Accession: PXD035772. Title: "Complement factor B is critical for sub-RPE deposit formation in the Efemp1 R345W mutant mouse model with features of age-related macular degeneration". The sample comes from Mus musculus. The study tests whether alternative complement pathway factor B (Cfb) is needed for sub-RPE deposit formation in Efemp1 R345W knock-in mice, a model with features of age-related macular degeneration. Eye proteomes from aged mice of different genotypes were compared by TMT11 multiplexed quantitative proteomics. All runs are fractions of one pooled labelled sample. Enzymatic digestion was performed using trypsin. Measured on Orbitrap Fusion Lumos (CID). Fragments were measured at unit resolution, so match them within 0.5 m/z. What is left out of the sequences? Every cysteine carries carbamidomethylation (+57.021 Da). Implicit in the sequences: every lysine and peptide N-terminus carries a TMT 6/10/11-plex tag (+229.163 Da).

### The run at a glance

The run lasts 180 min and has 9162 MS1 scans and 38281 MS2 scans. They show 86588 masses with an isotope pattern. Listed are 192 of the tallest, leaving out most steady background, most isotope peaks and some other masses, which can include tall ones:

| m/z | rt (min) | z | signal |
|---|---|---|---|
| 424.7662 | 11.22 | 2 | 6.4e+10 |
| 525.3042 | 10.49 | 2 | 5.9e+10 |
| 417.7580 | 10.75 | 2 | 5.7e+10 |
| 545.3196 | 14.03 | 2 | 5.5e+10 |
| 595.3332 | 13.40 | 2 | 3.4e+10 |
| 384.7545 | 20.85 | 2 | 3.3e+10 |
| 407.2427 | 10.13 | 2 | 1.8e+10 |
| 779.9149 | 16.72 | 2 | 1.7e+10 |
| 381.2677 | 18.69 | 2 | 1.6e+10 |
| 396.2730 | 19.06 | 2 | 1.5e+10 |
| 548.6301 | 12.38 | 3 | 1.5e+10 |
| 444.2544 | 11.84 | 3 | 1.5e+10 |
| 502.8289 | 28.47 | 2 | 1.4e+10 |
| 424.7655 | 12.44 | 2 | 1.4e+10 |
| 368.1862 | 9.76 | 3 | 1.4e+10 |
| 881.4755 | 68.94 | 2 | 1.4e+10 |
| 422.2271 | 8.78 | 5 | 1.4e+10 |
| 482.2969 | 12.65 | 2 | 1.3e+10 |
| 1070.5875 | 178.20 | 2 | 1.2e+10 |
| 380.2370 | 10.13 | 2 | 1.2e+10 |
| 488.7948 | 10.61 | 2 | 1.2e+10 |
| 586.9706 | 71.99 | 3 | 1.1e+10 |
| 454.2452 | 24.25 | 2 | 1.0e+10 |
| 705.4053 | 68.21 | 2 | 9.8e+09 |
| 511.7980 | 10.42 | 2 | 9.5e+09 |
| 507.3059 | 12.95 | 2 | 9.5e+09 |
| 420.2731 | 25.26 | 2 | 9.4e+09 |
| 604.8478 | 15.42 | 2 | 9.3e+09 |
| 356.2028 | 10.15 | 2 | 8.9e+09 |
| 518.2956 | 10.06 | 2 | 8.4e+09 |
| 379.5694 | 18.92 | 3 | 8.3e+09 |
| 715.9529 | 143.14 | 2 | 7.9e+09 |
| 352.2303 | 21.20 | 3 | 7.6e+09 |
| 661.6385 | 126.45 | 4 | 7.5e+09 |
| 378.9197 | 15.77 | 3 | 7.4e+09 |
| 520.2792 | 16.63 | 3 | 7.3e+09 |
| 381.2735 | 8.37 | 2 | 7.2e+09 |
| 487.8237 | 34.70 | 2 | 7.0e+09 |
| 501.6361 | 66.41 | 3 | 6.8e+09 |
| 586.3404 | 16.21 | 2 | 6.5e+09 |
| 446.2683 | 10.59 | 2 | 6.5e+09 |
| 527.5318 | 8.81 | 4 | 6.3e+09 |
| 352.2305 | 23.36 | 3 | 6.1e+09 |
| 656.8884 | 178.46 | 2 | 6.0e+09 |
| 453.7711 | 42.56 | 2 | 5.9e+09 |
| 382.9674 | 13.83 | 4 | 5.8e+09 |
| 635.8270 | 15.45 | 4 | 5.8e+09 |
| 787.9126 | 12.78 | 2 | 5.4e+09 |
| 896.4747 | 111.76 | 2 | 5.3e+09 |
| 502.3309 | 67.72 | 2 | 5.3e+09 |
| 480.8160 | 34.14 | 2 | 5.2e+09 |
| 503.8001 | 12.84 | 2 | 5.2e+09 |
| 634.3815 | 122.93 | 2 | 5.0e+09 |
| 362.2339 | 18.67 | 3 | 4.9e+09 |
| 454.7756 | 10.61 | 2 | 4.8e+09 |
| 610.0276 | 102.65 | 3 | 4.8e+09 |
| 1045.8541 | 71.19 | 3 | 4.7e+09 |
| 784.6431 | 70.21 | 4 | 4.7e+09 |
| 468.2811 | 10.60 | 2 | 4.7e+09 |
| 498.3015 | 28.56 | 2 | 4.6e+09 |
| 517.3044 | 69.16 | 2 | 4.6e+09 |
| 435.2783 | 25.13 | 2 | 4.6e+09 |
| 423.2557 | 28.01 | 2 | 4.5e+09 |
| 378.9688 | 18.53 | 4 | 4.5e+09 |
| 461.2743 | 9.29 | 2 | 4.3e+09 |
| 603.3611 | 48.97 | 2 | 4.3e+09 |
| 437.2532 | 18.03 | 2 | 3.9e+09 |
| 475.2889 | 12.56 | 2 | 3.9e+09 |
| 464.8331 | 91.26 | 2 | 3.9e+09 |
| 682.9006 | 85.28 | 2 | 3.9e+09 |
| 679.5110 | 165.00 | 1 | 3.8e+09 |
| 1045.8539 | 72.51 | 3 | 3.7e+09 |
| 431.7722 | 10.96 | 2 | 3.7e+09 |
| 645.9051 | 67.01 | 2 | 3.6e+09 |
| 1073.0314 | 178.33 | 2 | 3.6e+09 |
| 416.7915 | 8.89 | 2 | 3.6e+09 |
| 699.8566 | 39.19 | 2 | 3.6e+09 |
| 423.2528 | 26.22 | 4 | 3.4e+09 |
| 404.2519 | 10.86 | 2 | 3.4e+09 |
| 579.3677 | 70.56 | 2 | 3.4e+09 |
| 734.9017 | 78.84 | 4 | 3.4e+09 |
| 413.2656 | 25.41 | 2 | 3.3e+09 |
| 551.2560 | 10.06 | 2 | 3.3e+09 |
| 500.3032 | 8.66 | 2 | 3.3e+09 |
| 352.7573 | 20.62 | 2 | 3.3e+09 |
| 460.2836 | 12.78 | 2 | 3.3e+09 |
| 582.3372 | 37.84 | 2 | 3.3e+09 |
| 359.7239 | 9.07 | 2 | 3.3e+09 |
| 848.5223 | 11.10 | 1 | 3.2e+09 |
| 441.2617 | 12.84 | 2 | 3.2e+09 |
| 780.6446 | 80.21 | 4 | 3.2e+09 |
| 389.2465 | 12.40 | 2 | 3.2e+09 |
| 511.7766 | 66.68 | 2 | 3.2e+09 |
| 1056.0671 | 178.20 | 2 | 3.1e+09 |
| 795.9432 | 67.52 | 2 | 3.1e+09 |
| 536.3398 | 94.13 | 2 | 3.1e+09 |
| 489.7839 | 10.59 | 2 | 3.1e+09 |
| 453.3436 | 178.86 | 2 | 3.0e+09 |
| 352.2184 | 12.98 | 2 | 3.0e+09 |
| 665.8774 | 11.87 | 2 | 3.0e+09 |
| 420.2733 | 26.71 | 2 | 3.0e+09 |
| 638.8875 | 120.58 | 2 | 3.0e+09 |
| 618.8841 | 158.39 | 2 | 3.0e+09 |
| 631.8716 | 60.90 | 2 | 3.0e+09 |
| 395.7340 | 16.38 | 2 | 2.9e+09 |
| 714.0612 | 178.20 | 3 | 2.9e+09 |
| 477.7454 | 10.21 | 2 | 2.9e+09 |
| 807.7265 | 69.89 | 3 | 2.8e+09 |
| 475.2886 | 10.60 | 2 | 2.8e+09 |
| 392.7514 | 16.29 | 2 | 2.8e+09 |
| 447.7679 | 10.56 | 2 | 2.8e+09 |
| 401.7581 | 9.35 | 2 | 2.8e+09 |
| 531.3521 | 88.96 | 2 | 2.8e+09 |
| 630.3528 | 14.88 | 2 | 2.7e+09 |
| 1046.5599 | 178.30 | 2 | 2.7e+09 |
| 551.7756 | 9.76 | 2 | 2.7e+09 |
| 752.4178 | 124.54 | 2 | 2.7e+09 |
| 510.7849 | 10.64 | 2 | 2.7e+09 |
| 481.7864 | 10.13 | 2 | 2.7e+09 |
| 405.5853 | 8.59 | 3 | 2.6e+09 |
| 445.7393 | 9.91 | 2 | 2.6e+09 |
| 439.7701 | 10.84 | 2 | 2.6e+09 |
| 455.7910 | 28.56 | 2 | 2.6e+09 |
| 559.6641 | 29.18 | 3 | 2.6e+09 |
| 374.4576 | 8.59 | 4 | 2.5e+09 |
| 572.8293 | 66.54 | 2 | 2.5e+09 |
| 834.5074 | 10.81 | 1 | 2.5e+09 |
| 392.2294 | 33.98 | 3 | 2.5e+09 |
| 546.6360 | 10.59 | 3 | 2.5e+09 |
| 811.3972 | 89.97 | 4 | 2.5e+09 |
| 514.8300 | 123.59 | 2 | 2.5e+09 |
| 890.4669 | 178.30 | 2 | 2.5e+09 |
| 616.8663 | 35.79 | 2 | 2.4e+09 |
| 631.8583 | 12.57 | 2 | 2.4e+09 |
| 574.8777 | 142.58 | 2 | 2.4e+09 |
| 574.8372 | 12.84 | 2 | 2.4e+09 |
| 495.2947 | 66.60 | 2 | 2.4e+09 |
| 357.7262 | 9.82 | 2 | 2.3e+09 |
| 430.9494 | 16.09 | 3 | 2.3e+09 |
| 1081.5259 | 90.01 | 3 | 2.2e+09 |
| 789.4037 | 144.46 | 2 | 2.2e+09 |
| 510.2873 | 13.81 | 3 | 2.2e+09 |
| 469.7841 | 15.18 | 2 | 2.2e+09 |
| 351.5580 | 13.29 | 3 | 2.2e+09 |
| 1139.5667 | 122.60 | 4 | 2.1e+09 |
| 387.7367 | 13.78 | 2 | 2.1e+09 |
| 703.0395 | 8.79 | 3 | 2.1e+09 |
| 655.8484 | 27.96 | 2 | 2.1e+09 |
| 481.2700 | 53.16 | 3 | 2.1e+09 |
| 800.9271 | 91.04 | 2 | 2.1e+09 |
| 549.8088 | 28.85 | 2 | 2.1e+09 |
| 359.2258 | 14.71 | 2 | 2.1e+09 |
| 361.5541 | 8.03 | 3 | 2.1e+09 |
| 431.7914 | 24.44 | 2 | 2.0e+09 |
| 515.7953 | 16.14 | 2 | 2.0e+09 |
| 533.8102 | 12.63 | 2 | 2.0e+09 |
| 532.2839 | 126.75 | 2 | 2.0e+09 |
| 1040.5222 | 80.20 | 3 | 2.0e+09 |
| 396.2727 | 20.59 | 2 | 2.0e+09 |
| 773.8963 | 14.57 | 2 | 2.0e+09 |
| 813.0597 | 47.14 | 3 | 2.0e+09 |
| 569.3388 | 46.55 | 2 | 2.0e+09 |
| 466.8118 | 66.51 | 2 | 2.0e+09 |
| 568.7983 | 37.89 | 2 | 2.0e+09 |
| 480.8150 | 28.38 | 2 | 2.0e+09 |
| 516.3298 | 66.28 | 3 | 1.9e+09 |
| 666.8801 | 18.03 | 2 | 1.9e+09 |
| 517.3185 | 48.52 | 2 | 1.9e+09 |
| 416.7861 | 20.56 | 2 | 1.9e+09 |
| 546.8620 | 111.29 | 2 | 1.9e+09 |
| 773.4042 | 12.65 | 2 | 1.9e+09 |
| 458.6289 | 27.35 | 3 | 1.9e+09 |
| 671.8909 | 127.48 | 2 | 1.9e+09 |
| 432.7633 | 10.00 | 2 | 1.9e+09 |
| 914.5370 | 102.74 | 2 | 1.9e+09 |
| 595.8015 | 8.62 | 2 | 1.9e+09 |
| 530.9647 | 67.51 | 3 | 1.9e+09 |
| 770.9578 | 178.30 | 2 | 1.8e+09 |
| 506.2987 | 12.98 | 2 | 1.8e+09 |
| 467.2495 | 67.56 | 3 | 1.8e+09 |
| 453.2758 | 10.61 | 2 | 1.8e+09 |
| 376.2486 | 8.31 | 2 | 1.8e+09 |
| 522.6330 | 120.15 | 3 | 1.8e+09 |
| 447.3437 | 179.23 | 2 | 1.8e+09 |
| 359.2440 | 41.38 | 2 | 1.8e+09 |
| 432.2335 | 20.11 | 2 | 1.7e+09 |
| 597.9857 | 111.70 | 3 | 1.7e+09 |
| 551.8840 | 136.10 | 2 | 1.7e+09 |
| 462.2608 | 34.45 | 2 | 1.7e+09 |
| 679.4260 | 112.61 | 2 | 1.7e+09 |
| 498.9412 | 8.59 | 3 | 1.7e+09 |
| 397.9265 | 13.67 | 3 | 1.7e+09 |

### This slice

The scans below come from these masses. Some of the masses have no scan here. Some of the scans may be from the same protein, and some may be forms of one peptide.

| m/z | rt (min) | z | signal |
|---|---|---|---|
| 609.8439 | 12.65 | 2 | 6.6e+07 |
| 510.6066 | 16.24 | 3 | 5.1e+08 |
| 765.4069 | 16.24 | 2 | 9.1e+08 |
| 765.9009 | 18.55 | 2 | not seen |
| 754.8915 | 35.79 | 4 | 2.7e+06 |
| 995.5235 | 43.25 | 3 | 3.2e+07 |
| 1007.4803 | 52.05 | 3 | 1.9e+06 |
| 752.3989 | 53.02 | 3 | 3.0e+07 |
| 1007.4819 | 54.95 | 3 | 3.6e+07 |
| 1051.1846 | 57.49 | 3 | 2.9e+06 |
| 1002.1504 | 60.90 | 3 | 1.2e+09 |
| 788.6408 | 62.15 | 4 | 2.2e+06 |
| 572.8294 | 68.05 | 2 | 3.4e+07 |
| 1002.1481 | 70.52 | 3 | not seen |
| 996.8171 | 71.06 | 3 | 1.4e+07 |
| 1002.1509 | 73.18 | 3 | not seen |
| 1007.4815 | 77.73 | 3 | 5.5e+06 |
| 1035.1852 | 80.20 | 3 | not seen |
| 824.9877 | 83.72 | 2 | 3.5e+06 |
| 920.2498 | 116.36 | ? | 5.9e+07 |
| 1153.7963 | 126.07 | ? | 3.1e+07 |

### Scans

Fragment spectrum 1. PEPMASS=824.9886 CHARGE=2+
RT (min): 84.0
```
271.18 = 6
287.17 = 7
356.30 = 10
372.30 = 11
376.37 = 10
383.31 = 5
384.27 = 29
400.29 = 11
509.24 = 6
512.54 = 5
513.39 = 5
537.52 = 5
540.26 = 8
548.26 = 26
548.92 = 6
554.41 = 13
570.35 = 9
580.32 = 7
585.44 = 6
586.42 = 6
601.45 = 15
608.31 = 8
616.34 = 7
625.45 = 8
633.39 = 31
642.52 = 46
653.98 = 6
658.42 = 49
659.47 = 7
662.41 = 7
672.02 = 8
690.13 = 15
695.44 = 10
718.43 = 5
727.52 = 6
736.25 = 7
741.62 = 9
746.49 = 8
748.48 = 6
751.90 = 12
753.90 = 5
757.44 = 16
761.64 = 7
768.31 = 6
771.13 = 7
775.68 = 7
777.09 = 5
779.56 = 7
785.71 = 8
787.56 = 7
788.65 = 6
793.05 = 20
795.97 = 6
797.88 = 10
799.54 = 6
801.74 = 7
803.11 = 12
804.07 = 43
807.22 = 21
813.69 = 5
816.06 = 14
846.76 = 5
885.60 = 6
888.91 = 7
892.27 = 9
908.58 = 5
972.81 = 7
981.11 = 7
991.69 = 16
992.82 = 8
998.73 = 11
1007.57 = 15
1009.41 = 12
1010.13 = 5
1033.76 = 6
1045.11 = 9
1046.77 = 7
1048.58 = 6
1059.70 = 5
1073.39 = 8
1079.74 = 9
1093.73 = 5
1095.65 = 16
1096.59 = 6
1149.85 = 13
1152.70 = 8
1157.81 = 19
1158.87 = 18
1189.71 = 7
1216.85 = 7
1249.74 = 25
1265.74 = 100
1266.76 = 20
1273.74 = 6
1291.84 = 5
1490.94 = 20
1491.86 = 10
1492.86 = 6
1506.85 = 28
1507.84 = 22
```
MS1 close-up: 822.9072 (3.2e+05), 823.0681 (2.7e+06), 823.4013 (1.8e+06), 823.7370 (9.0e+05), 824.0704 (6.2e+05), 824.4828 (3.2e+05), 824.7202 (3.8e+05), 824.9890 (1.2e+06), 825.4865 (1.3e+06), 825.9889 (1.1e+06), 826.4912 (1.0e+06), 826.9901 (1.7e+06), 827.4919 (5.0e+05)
Best match: GLPGPP[Oxidation]GAVGPAGK
How sure: favoured
Runners-up: none
Source protein: Collagen alpha-1(I) chain (Col1a1, P11087), if the peptide is right
Fragment ions: y5 = 658.42, b5-H2O = 633.39, y10²⁺ = 548.26, y12 = 1249.74, y10 = 1095.65, y6 = 757.44, b9 = 991.69, y4 = 601.45, parent-H2O²⁺ = 816.06, b4 = 554.41, y9 = 998.73, b2 = 400.29, a2 = 372.30, y1 = 376.37, b6-H2O = 746.49, b9 isotope = 992.82, y12²⁺ = 625.45, y11 = 1152.70, y5 isotope = 659.47, b1 = 287.17, b12 = 1216.85, y10 isotope = 1096.59, b10 = 1048.58, y8 = 885.60, b13 = 1273.74

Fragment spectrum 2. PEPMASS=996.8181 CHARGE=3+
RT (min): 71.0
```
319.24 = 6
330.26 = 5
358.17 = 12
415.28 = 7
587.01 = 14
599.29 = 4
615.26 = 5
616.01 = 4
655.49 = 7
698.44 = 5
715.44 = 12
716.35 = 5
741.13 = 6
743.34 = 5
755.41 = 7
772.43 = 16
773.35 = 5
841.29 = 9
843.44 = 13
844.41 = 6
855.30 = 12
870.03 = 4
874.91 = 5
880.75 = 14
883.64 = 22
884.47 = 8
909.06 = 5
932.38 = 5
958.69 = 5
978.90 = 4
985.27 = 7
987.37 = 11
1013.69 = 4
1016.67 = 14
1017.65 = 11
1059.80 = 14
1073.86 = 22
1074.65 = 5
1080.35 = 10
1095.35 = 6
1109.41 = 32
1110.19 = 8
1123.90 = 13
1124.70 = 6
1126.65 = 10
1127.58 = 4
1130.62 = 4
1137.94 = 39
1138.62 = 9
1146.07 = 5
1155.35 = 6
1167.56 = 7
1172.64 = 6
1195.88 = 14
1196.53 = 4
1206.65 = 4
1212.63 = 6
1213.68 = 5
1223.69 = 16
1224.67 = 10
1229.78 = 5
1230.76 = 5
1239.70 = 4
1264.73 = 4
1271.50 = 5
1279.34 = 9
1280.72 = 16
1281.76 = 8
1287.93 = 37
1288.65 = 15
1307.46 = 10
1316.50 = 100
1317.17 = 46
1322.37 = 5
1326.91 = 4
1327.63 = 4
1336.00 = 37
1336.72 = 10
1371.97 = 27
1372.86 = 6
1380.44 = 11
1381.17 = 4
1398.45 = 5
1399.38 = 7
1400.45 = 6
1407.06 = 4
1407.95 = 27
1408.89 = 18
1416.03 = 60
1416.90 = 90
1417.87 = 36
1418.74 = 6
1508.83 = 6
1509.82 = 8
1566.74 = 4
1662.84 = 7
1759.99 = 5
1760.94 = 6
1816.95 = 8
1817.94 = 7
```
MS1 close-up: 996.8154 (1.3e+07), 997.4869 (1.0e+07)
Best match: QGPSGSSGERGPPGPMGPP[Oxidation]GLAGPP[Oxidation]GESGR
How sure: favoured
Runners-up: none
Source protein: Collagen alpha-1(I) chain (Col1a1, P11087), if the peptide is right
Fragment ions: y29²⁺ = 1316.50, b23²⁺ = 1137.94, y28²⁺ = 1287.93, b27²⁺ = 1336.00, b22²⁺ = 1109.41, b29²⁺ = 1407.95, b17²⁺ = 883.64, b21²⁺ = 1073.86, y14 = 1280.72, y13 = 1223.69, y8 = 772.43, b10²⁺ = 587.01, b9 = 1016.67, y26²⁺ = 1195.88, y19²⁺ = 880.75, y9 = 843.44, y24²⁺ = 1123.90, y7 = 715.44, b1 or y7²⁺ = 358.17, b16²⁺ = 855.30, y21²⁺ = 987.37, b9 isotope = 1017.65, y23²⁺ = 1080.35, y12 = 1126.65, y13 isotope = 1224.67, y14 isotope = 1281.76, y20 = 1816.95, y20 isotope = 1817.94, y18 = 1662.84, b2 = 415.28, y16 = 1508.83, b11-NH3 = 1212.63, b14²⁺ = 741.13, y19 isotope = 1760.94, y9 isotope = 844.41, y3 = 319.24, b10 = 1172.64, y20²⁺ = 909.06, y19 = 1759.99, b11-NH3 isotope = 1213.68, b11 = 1229.78, y8 isotope = 773.35, y7 isotope = 716.35, a1 = 330.26, y12 isotope = 1127.58, b4 = 599.29, y11 = 1013.69, y13-NH3 = 1206.65

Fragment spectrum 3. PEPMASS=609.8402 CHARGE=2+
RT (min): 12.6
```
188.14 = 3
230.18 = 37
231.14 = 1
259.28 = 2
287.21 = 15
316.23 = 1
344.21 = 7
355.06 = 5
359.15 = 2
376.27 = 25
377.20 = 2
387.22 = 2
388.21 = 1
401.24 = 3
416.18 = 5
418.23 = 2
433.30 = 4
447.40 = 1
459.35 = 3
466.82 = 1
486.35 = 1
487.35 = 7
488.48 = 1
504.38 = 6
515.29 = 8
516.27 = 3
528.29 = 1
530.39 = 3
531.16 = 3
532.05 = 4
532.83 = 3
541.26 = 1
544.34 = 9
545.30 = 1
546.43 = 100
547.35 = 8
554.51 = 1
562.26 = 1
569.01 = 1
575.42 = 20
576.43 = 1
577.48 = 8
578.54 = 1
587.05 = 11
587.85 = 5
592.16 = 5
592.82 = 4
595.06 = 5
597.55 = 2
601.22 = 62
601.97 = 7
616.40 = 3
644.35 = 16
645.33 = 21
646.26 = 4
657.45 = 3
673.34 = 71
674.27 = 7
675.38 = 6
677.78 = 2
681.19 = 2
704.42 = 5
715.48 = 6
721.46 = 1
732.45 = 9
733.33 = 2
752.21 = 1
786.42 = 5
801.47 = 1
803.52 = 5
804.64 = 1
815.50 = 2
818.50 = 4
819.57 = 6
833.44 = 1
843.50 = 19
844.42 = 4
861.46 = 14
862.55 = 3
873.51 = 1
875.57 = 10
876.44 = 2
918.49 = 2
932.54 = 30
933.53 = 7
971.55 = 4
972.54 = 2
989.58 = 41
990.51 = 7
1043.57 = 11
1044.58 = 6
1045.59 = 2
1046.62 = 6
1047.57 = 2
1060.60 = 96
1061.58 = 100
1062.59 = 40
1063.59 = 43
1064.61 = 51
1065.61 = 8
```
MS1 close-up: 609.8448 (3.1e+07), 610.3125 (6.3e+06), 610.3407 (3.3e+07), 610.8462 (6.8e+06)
Best match: GP[Oxidation]SGEP[Oxidation]GK
How sure: favoured
Runners-up: none
Source protein: Collagen alpha-1(I) chain (Col1a1, P11087) (or a close relative), if the peptide is right
Fragment ions: y3 = 546.43, b5 = 673.34, parent-H2O²⁺ = 601.22, y7 = 932.54, y1 = 376.27, a5 = 645.33, b7 = 843.50, b1 = 287.21, y5 = 732.45, b4 = 544.34, y3 isotope = 547.35, b5 isotope = 674.27, y7 isotope = 933.53, b3 = 487.35, y5-NH3 = 715.48, y6 = 819.57, b6 = 786.42, b7 isotope = 844.42, y2 = 433.30, y4-H2O = 657.45, a3 = 459.35, a1 = 259.28, y5 isotope = 733.33, y1 isotope = 377.20, b4 isotope = 545.30, b3 isotope = 488.48

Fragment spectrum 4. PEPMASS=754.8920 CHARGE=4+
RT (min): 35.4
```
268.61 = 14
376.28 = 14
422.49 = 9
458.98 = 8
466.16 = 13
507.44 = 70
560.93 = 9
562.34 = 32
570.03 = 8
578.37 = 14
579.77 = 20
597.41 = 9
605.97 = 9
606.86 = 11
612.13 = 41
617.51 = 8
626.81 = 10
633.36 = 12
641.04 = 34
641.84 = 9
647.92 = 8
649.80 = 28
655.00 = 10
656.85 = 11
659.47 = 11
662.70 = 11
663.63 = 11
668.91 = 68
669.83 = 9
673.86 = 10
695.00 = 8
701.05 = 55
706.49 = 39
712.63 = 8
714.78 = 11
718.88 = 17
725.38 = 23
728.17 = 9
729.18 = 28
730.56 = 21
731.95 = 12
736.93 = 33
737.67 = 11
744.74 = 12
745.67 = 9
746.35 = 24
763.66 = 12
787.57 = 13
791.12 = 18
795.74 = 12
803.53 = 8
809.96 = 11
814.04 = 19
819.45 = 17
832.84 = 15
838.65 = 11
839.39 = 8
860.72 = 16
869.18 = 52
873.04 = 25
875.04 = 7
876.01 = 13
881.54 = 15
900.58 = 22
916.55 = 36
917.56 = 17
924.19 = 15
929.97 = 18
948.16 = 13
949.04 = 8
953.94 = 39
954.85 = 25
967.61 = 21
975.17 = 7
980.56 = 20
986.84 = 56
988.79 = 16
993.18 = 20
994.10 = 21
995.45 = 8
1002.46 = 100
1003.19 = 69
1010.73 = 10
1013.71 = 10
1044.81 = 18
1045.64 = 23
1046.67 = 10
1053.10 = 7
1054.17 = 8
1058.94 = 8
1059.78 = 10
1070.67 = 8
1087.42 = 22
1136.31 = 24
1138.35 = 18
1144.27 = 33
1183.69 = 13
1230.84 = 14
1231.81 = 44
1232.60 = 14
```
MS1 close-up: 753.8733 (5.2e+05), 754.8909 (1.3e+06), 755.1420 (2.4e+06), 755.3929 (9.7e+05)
Best match: no reliable match

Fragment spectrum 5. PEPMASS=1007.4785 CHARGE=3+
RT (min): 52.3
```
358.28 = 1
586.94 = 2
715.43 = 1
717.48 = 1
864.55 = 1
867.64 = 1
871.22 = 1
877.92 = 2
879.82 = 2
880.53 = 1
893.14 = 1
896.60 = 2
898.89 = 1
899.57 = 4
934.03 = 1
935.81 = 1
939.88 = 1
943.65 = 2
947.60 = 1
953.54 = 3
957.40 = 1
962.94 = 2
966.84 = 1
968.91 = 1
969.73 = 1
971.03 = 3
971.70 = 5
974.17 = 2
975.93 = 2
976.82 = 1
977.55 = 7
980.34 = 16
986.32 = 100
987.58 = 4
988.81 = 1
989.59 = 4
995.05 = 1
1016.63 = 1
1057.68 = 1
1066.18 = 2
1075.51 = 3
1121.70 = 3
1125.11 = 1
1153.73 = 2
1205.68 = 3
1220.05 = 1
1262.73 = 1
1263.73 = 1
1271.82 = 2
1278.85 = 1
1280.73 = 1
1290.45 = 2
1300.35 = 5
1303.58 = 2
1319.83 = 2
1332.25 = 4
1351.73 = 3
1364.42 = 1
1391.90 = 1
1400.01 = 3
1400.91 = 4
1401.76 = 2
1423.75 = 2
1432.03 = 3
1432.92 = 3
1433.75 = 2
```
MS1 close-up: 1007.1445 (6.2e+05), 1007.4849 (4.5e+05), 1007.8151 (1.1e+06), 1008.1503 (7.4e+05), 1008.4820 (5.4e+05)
Best match: QGPSGSSGERGPP[Oxidation]GPM[Oxidation]GPP[Oxidation]GLAGPP[Oxidation]GESGR
How sure: outside chance
Runners-up: QGPSGSSGERGP[Oxidation]P[Oxidation]GPMGPP[Oxidation]GLAGPP[Oxidation]GESGR - outside chance; QGPSGSSGERGPP[Oxidation]GP[Oxidation]MGPP[Oxidation]GLAGPP[Oxidation]GESGR - outside chance
Source protein: Collagen alpha-1(I) chain (Col1a1, P11087), if the peptide is right
Fragment ions under the best match: b17²⁺ = 899.57, y29²⁺ = 1332.25, b27²⁺ = 1351.73, y13-H2O = 1205.68, b23²⁺ = 1153.73

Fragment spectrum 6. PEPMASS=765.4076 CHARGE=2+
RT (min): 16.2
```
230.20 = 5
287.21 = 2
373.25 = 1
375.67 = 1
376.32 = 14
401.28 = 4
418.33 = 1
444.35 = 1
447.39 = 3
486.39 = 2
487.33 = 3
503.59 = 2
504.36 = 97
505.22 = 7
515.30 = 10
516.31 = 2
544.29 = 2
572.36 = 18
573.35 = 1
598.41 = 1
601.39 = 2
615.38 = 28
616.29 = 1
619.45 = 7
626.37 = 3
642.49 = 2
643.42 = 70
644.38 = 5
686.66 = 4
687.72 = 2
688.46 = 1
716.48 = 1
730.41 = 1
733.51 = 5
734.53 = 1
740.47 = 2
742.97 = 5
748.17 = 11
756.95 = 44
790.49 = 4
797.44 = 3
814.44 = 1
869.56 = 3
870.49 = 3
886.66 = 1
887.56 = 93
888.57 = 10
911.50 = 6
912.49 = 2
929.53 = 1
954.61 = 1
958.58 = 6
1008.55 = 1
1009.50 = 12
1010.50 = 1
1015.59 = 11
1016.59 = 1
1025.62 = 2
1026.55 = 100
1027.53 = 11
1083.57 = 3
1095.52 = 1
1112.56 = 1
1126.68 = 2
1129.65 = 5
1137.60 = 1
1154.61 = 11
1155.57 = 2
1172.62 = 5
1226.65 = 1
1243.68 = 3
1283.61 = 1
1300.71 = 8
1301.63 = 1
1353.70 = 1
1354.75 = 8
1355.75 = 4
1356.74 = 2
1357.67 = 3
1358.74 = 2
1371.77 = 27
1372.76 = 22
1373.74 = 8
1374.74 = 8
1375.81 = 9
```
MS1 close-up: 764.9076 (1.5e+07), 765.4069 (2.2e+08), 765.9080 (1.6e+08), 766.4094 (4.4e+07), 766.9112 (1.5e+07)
Best match: GNNGAPGNDGAK
How sure: secure
Runners-up: none
Source protein: Collagen alpha-1(I) chain (Col1a1, P11087)
Fragment ions: b9 = 1026.55, y3 = 504.36, y7 = 887.56, b5 = 643.42, a5 = 615.38, b4 = 572.36, y1 = 376.32, b9-NH3 = 1009.50, b9 isotope = 1027.53, y9 = 1015.59, b11 = 1154.61, b3 = 515.30, y7 isotope = 888.57, y3 isotope = 505.22, y4 = 619.45, b8 = 911.50, y8 = 958.58, b5 isotope = 644.38, y5 = 733.51, y10 = 1129.65, b2 = 401.28, y6 = 790.49, y7-H2O = 869.56, b10 = 1083.57, b5-NH3 = 626.37, y11 = 1243.68, b7 = 797.44, y2 = 447.39, a11 = 1126.68, b1 = 287.21, b11 isotope = 1155.57, y3-H2O = 486.39, b6 = 740.47, b3 isotope = 516.31, b8 isotope = 912.49, b4 isotope = 573.35, y5 isotope = 734.53, y9 isotope = 1016.59, b9-NH3 isotope = 1010.50

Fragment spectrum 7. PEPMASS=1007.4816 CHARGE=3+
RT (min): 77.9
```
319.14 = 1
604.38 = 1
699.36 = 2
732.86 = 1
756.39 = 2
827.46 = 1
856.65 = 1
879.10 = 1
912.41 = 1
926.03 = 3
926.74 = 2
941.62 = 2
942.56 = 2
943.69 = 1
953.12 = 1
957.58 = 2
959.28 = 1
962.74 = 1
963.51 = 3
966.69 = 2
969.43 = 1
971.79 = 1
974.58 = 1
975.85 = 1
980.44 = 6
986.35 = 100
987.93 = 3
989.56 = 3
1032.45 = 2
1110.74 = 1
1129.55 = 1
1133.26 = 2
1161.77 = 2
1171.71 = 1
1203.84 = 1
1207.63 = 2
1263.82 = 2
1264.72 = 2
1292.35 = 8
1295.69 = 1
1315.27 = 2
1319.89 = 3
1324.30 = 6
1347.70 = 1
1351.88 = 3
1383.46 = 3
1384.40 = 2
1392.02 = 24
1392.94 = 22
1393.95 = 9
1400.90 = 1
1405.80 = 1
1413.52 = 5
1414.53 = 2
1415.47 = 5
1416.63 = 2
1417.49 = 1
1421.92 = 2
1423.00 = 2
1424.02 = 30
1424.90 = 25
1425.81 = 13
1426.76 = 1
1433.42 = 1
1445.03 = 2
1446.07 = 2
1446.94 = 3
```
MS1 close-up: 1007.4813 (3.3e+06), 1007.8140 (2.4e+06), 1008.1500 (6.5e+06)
Best match: QGP[Oxidation]SGSSGERGPP[Oxidation]GPM[Oxidation]GPP[Oxidation]GLAGPPGESGR
How sure: outside chance
Runners-up: QGP[Oxidation]SGSSGERGPP[Oxidation]GP[Oxidation]MGPP[Oxidation]GLAGPPGESGR - outside chance; QGP[Oxidation]SGSSGERGP[Oxidation]P[Oxidation]GPMGPP[Oxidation]GLAGPPGESGR - outside chance
Source protein: Collagen alpha-1(I) chain (Col1a1, P11087), if the peptide is right
Fragment ions under the best match: y21-H2O²⁺ or y21-NH3²⁺ = 986.35, b29²⁺ = 1424.02, y11-NH3 = 980.44, b27²⁺ = 1351.88, y8 = 756.39, b23²⁺ = 1161.77

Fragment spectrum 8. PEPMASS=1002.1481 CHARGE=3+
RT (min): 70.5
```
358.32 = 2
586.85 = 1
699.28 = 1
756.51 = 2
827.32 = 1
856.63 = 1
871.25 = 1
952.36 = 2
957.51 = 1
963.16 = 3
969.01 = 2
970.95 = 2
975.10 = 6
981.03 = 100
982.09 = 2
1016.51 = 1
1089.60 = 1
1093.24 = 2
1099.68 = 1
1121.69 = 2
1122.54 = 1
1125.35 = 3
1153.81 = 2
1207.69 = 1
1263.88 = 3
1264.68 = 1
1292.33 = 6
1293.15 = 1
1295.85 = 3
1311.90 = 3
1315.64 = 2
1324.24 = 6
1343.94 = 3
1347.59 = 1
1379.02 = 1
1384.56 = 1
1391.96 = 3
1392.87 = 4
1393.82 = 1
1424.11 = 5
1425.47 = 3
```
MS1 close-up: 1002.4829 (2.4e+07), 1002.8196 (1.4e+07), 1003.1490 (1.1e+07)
Best match: QGPSGSSGERGPP[Oxidation]GPM[Oxidation]GPP[Oxidation]GLAGPPGESGR
How sure: outside chance
Runners-up: QGPSGSSGERGPP[Oxidation]GP[Oxidation]MGPP[Oxidation]GLAGPPGESGR - outside chance; QGPSGSSGERGP[Oxidation]P[Oxidation]GPMGPP[Oxidation]GLAGPPGESGR - outside chance
Source protein: Collagen alpha-1(I) chain (Col1a1, P11087), if the peptide is right
Fragment ions under the best match: y29²⁺ = 1324.24, y28²⁺ = 1295.85, b27²⁺ = 1343.94, b22²⁺ = 1125.35, b23²⁺ = 1153.81

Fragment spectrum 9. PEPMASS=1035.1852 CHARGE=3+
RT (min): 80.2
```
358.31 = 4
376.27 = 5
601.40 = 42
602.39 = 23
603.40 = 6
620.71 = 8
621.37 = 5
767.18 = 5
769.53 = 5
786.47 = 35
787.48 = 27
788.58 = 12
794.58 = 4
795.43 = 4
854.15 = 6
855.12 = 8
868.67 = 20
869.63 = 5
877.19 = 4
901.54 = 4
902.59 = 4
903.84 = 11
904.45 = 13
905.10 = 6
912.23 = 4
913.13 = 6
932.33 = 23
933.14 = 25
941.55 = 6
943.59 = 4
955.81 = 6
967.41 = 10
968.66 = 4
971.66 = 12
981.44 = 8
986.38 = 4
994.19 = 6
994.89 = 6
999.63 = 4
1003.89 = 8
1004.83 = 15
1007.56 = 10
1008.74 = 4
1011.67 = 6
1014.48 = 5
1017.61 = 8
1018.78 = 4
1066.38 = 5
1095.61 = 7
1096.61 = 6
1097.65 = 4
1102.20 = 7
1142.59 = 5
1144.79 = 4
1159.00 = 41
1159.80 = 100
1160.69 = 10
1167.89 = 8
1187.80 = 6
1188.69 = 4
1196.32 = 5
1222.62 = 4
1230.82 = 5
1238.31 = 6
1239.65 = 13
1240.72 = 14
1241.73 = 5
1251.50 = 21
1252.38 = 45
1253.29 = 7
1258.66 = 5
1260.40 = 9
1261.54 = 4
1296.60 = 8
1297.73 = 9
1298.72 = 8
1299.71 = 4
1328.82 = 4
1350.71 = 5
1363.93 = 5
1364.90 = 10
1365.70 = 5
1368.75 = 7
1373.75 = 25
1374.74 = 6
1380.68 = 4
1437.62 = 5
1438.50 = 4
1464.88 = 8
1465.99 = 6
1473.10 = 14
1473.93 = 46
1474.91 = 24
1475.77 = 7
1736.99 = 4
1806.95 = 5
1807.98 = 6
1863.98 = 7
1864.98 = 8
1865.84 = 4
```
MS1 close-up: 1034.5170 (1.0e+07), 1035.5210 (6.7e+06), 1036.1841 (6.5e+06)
Best match: GAP[Oxidation]GDRGEAGPPGPAGFAGPP[Oxidation]GADGQPGAK
How sure: uncertain
Runners-up: GAPGDRGEAGPP[Oxidation]GPAGFAGPP[Oxidation]GADGQPGAK - outside chance
Source protein: Collagen alpha-1(I) chain (Col1a1, P11087), if the peptide is right
Fragment ions under the best match: b24²⁺ = 1159.80, b26²⁺ = 1252.38, y4 = 601.40, y6 or y15²⁺ = 786.47, y28²⁺ = 1373.75, b19²⁺ = 933.14, y11 = 1239.65, b18²⁺ = 904.45, b8-H2O = 967.41, b29²⁺ or y28-H2O²⁺ = 1364.90, y12 = 1296.60, y11²⁺ = 620.71, b23²⁺ = 1102.20, b10-H2O = 1095.61, y1 = 376.27, y13-NH3 = 1350.71, y6-NH3 = 769.53, b15²⁺ = 767.18, y10 = 1142.59, b17 = 1736.99, y7 = 901.54

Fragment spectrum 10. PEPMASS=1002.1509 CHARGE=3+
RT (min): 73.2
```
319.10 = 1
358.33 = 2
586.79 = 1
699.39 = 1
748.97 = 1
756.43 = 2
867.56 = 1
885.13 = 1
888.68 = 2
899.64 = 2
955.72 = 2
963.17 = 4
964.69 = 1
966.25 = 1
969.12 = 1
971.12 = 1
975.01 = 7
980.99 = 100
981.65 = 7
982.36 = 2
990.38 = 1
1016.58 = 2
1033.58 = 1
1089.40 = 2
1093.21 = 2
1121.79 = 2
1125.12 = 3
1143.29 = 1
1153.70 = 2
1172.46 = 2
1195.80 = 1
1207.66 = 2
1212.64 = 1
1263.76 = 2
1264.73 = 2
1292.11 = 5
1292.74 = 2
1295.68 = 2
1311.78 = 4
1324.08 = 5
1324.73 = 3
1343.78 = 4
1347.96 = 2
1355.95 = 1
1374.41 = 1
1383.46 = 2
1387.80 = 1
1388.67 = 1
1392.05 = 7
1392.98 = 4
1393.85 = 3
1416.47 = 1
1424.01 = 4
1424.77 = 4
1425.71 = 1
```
Best match: QGPSGSSGERGPP[Oxidation]GPM[Oxidation]GPP[Oxidation]GLAGPPGESGR
How sure: outside chance
Runners-up: QGPSGSSGERGPP[Oxidation]GP[Oxidation]MGPP[Oxidation]GLAGPPGESGR - outside chance
Source protein: Collagen alpha-1(I) chain (Col1a1, P11087), if the peptide is right
Fragment ions under the best match: y29²⁺ = 1324.08, b27²⁺ = 1343.78, b22²⁺ = 1125.12, b23²⁺ = 1153.70, y28²⁺ = 1295.68, y8 = 756.43

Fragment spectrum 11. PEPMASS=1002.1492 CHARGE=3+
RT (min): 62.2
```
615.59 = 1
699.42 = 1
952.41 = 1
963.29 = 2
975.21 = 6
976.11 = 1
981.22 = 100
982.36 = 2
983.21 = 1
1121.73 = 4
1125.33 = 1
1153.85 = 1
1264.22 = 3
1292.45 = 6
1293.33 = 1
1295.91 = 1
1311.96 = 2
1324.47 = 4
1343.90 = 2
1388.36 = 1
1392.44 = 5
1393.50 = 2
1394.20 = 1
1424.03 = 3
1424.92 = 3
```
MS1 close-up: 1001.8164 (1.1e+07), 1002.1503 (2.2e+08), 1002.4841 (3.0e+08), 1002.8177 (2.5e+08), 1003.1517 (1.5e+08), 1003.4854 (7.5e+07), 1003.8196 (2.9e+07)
Best match: unassigned

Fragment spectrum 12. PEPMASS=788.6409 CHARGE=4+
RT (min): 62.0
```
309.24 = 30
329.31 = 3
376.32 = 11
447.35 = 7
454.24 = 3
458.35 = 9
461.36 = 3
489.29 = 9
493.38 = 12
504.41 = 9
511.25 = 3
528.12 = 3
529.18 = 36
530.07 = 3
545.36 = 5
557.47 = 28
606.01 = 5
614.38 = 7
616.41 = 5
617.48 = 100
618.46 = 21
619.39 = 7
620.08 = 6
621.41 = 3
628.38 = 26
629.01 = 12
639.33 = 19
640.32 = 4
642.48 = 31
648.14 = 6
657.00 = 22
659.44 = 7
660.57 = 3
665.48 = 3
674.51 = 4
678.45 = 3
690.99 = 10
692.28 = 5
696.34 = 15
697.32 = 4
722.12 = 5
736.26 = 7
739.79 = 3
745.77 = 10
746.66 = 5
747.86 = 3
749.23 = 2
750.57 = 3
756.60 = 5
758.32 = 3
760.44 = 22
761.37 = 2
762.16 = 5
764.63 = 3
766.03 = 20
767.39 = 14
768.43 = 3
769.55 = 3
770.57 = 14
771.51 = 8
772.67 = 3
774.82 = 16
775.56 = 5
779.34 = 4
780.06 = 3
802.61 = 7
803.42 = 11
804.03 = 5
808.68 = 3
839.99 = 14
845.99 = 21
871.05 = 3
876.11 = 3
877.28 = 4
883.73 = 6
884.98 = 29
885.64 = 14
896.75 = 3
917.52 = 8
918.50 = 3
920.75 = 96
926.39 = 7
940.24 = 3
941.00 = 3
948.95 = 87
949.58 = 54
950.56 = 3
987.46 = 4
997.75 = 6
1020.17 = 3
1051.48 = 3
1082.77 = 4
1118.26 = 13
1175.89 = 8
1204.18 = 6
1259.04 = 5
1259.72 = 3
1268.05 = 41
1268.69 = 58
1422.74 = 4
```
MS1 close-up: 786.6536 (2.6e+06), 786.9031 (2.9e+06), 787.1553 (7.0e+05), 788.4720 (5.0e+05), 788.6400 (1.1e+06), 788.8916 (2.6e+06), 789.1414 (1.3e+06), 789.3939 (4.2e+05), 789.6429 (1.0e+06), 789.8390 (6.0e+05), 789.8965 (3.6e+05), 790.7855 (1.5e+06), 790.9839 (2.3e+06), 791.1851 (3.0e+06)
Best match: GAP[Oxidation]GDRGEAGPP[Oxidation]GP[Oxidation]AGFAGPP[Oxidation]GADGQP[Oxidation]GAK
How sure: favoured
Runners-up: none
Source protein: Collagen alpha-1(I) chain (Col1a1, P11087), if the peptide is right
Fragment ions: y4 = 617.48, b18²⁺ = 920.75, b19²⁺ = 948.95, b26²⁺ = 1268.05, b9²⁺ = 529.18, y4²⁺ = 309.24, b17²⁺ = 884.98, b10²⁺ = 557.47, y11²⁺ = 628.38, y12²⁺ = 657.00, y4 isotope = 618.46, y14²⁺ = 766.03, b23²⁺ = 1118.26, b8²⁺ = 493.38, y1 = 376.32, b13²⁺ = 690.99, y3 = 504.41, y7 = 917.52, y2 = 447.35, b25²⁺ = 1204.18, y7 isotope = 918.50, y20²⁺ = 1020.17

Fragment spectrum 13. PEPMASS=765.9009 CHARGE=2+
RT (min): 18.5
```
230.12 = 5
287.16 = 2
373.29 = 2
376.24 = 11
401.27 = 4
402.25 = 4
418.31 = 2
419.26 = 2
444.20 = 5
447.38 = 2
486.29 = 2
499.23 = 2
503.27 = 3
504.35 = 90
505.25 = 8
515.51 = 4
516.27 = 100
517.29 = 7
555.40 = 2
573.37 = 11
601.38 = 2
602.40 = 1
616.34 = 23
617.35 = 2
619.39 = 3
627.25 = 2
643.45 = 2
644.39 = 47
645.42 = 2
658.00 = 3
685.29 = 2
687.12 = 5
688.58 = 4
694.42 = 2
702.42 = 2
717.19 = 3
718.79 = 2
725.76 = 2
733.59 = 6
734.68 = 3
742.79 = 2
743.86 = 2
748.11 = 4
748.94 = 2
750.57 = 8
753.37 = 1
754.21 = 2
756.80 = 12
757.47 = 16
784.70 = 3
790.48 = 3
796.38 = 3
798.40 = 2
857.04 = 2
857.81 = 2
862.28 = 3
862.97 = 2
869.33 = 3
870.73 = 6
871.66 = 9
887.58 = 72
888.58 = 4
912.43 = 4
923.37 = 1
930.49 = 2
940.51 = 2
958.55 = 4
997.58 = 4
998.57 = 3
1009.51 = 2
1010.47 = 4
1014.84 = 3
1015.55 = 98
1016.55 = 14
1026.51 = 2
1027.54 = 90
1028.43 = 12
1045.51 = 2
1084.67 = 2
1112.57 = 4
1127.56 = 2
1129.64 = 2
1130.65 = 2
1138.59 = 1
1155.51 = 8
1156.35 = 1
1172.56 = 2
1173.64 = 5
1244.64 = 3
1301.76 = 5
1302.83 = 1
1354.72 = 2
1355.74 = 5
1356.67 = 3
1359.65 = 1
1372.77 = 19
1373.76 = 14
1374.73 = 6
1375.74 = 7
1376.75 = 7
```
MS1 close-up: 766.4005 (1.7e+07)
Compared with scan 6, this peptide measures about 0.99 Da heavier. The peaks in common include scan 6's y1, y2, y3, y4, y6, y7, y8 and y9.
Best match: GNN[Deamidated]GAPGNDGAK
How sure: probable
Runners-up: none
Source protein: Collagen alpha-1(I) chain (Col1a1, P11087)
Fragment ions: b3 = 516.27, y9 = 1015.55, y3 = 504.35, b9 = 1027.54, y7 = 887.58, b5 = 644.39, a5 = 616.34, y9 isotope = 1016.55, b9 isotope = 1028.43, parent-H2O²⁺ = 756.80, y1 = 376.24, b4 = 573.37, y3 isotope = 505.25, b11 = 1155.51, b3 isotope = 517.29, y8 = 958.55, b2 = 401.27, y7 isotope = 888.58, y10-H2O = 1112.57, b8 = 912.43, y9-H2O = 997.58, b9-NH3 = 1010.47, y4 = 619.39, y6 = 790.48, y11 = 1244.64, b5 isotope = 645.42, y4-H2O = 601.38, b7 = 798.40, y2 = 447.38, b11 isotope = 1156.35

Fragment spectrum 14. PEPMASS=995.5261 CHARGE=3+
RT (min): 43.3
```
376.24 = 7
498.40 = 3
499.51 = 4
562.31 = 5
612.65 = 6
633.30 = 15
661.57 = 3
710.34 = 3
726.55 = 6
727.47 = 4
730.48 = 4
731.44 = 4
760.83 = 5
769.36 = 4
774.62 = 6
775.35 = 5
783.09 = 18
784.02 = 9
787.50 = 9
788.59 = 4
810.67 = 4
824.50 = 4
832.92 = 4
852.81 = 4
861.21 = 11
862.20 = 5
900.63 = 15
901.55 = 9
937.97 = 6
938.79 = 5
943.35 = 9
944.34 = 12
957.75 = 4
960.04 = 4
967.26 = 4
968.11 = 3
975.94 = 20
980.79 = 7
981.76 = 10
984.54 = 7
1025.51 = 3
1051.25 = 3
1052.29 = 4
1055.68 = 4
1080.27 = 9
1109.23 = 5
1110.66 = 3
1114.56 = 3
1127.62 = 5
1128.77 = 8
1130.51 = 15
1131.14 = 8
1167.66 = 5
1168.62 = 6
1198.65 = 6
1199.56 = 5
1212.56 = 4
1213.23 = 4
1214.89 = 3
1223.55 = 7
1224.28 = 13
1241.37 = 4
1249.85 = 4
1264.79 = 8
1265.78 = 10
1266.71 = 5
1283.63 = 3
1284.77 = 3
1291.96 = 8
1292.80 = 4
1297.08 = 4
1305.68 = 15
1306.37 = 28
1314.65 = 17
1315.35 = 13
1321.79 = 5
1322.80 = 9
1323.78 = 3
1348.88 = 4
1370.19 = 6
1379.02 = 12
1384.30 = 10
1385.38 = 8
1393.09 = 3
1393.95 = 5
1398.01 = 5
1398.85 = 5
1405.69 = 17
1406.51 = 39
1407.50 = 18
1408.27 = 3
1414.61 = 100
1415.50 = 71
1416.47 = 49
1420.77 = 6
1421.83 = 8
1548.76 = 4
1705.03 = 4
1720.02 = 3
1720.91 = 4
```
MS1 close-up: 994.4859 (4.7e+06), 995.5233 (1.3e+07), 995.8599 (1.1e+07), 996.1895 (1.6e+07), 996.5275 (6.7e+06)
Best match: GPRGETGPAGRP[Oxidation]GEVGPP[Oxidation]GPP[Oxidation]GPAGEK
How sure: uncertain
Runners-up: none
Source protein: Collagen alpha-1(I) chain (Col1a1, P11087), if the peptide is right
Fragment ions: b14²⁺ = 783.09, y22²⁺ = 1130.51, y7 = 900.63, b12 = 1379.02, b16²⁺ = 861.21, b11 = 1265.78, b8 = 981.76, y7 isotope = 901.55, y6 = 787.50, y11 = 1264.79, y1 = 376.24, b5 = 726.55, y13 = 1420.77, y12 = 1321.79, y3 = 562.31, b11 isotope = 1266.71, b16 = 1720.91, y6 isotope = 788.59, y5 = 730.48, y18²⁺ = 967.26, y16 = 1720.02, y20²⁺ = 1051.25

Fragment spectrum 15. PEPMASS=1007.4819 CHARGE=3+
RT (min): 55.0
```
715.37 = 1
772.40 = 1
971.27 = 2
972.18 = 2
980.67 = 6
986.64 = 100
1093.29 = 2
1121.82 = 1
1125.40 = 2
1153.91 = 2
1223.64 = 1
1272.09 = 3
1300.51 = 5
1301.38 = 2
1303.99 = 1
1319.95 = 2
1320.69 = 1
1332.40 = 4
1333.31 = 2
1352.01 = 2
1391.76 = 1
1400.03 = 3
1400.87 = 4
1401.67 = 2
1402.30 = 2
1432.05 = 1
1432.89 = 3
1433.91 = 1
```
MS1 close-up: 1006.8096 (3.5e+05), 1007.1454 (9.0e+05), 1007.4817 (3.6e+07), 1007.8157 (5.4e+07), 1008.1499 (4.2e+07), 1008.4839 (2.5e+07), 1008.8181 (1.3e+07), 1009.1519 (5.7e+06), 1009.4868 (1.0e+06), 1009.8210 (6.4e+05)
Best match: no reliable match

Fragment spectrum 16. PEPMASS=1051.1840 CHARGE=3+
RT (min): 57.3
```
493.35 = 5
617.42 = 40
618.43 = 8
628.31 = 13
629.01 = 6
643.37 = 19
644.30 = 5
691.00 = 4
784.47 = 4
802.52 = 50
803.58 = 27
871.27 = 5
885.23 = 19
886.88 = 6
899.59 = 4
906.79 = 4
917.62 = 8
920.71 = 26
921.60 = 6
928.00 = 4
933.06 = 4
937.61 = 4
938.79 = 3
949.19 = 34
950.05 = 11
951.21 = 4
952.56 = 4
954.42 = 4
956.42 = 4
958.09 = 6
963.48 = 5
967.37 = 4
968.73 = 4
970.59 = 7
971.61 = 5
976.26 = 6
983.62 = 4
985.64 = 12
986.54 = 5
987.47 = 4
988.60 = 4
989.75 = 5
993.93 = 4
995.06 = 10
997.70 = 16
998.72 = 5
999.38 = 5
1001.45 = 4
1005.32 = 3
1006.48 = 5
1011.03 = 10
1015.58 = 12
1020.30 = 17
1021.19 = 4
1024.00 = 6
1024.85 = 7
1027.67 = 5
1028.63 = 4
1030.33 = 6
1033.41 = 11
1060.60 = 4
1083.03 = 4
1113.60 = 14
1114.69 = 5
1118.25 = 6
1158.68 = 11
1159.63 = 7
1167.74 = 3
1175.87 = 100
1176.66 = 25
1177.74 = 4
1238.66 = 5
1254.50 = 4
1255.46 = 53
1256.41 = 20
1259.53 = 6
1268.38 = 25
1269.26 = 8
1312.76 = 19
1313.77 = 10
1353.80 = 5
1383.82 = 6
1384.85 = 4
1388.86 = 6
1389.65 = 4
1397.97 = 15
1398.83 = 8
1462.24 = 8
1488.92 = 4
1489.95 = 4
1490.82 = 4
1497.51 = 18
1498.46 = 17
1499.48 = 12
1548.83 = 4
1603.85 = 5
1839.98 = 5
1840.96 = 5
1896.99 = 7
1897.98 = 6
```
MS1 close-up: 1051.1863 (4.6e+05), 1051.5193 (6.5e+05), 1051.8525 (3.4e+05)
Best match: GAP[Oxidation]GDRGEAGP[Oxidation]P[Oxidation]GPAGFAGPP[Oxidation]GADGQP[Oxidation]GAK
How sure: uncertain
Runners-up: GAP[Oxidation]GDRGEAGPP[Oxidation]GP[Oxidation]AGFAGPP[Oxidation]GADGQP[Oxidation]GAK - outside chance; GAP[Oxidation]GDRGEAGP[Oxidation]PGP[Oxidation]AGFAGPP[Oxidation]GADGQP[Oxidation]GAK - outside chance
Source protein: Collagen alpha-1(I) chain (Col1a1, P11087), if the peptide is right
Fragment ions under the best match: b24²⁺ = 1175.87, y25²⁺ = 1255.46, y6 = 802.52, y4 = 617.42, b19²⁺ = 949.19, y6 isotope = 803.58, b18²⁺ = 920.71, b26²⁺ = 1268.38, y12 = 1312.76, b17²⁺ = 885.23, b5 = 643.37, y20²⁺ = 1020.30, b20²⁺ = 997.70, y28²⁺ = 1397.97, b10 = 1113.60, y11²⁺ = 628.31, b8 = 985.64, y10 = 1158.68, y12 isotope = 1313.77, y20-H2O²⁺ = 1011.03, y7 = 917.62, y4 isotope = 618.43, y8-H2O = 970.59, b19 = 1896.99, y10 isotope = 1159.63, y13 = 1383.82, b23²⁺ = 1118.25, b19 isotope = 1897.98, b8 isotope = 986.54, b18 = 1839.98, y9-H2O = 1027.67, b10 isotope = 1114.69, b18 isotope = 1840.96, y11-NH3 = 1238.66, y19²⁺ = 963.48, b5 isotope = 644.30, b16-H2O = 1603.85, b8²⁺ = 493.35, y6-H2O = 784.47, y13 isotope = 1384.85, y8 = 988.60, y7-H2O = 899.59, y9-H2O isotope = 1028.63

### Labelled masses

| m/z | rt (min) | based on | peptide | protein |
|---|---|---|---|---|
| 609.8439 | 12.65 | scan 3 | GP[Oxidation]SGEP[Oxidation]GK (uncertain) | Col1a1 (or a close relative), if the peptide is right |
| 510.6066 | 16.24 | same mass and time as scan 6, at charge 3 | GNNGAPGNDGAK | Col1a1 |
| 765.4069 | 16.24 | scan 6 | GNNGAPGNDGAK | Col1a1 |
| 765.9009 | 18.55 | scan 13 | GNN[Deamidated]GAPGNDGAK | Col1a1 |
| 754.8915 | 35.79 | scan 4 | no label | - |
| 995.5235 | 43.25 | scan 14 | GPRGETGPAGRP[Oxidation]GEVGPP[Oxidation]GPP[Oxidation]GPAGEK (uncertain) | Col1a1, if the peptide is right |
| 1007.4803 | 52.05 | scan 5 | QGPSGSSGERGPP[Oxidation]GPM[Oxidation]GPP[Oxidation]GLAGPP[Oxidation]GESGR (only a guess) | Col1a1, if the peptide is right |
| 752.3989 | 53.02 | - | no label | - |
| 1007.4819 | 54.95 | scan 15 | no label | - |
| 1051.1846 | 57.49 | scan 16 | GAP[Oxidation]GDRGEAGP[Oxidation]P[Oxidation]GPAGFAGPP[Oxidation]GADGQP[Oxidation]GAK (only a guess) | Col1a1, if the peptide is right |
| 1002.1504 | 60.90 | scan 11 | no label | - |
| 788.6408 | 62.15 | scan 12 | GAP[Oxidation]GDRGEAGPP[Oxidation]GP[Oxidation]AGFAGPP[Oxidation]GADGQP[Oxidation]GAK (uncertain) | Col1a1, if the peptide is right |
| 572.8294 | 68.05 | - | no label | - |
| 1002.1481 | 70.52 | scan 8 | QGPSGSSGERGPP[Oxidation]GPM[Oxidation]GPP[Oxidation]GLAGPPGESGR (only a guess) | Col1a1, if the peptide is right |
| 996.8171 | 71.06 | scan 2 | QGPSGSSGERGPPGPMGPP[Oxidation]GLAGPP[Oxidation]GESGR (uncertain) | Col1a1, if the peptide is right |
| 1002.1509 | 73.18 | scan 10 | QGPSGSSGERGPP[Oxidation]GPM[Oxidation]GPP[Oxidation]GLAGPPGESGR (only a guess) | Col1a1, if the peptide is right |
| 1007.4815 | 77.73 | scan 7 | QGP[Oxidation]SGSSGERGPP[Oxidation]GPM[Oxidation]GPP[Oxidation]GLAGPPGESGR (only a guess) | Col1a1, if the peptide is right |
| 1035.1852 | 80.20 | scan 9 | GAP[Oxidation]GDRGEAGPPGPAGFAGPP[Oxidation]GADGQPGAK (uncertain) | Col1a1, if the peptide is right |
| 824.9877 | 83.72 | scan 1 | GLPGPP[Oxidation]GAVGPAGK (uncertain) | Col1a1, if the peptide is right |
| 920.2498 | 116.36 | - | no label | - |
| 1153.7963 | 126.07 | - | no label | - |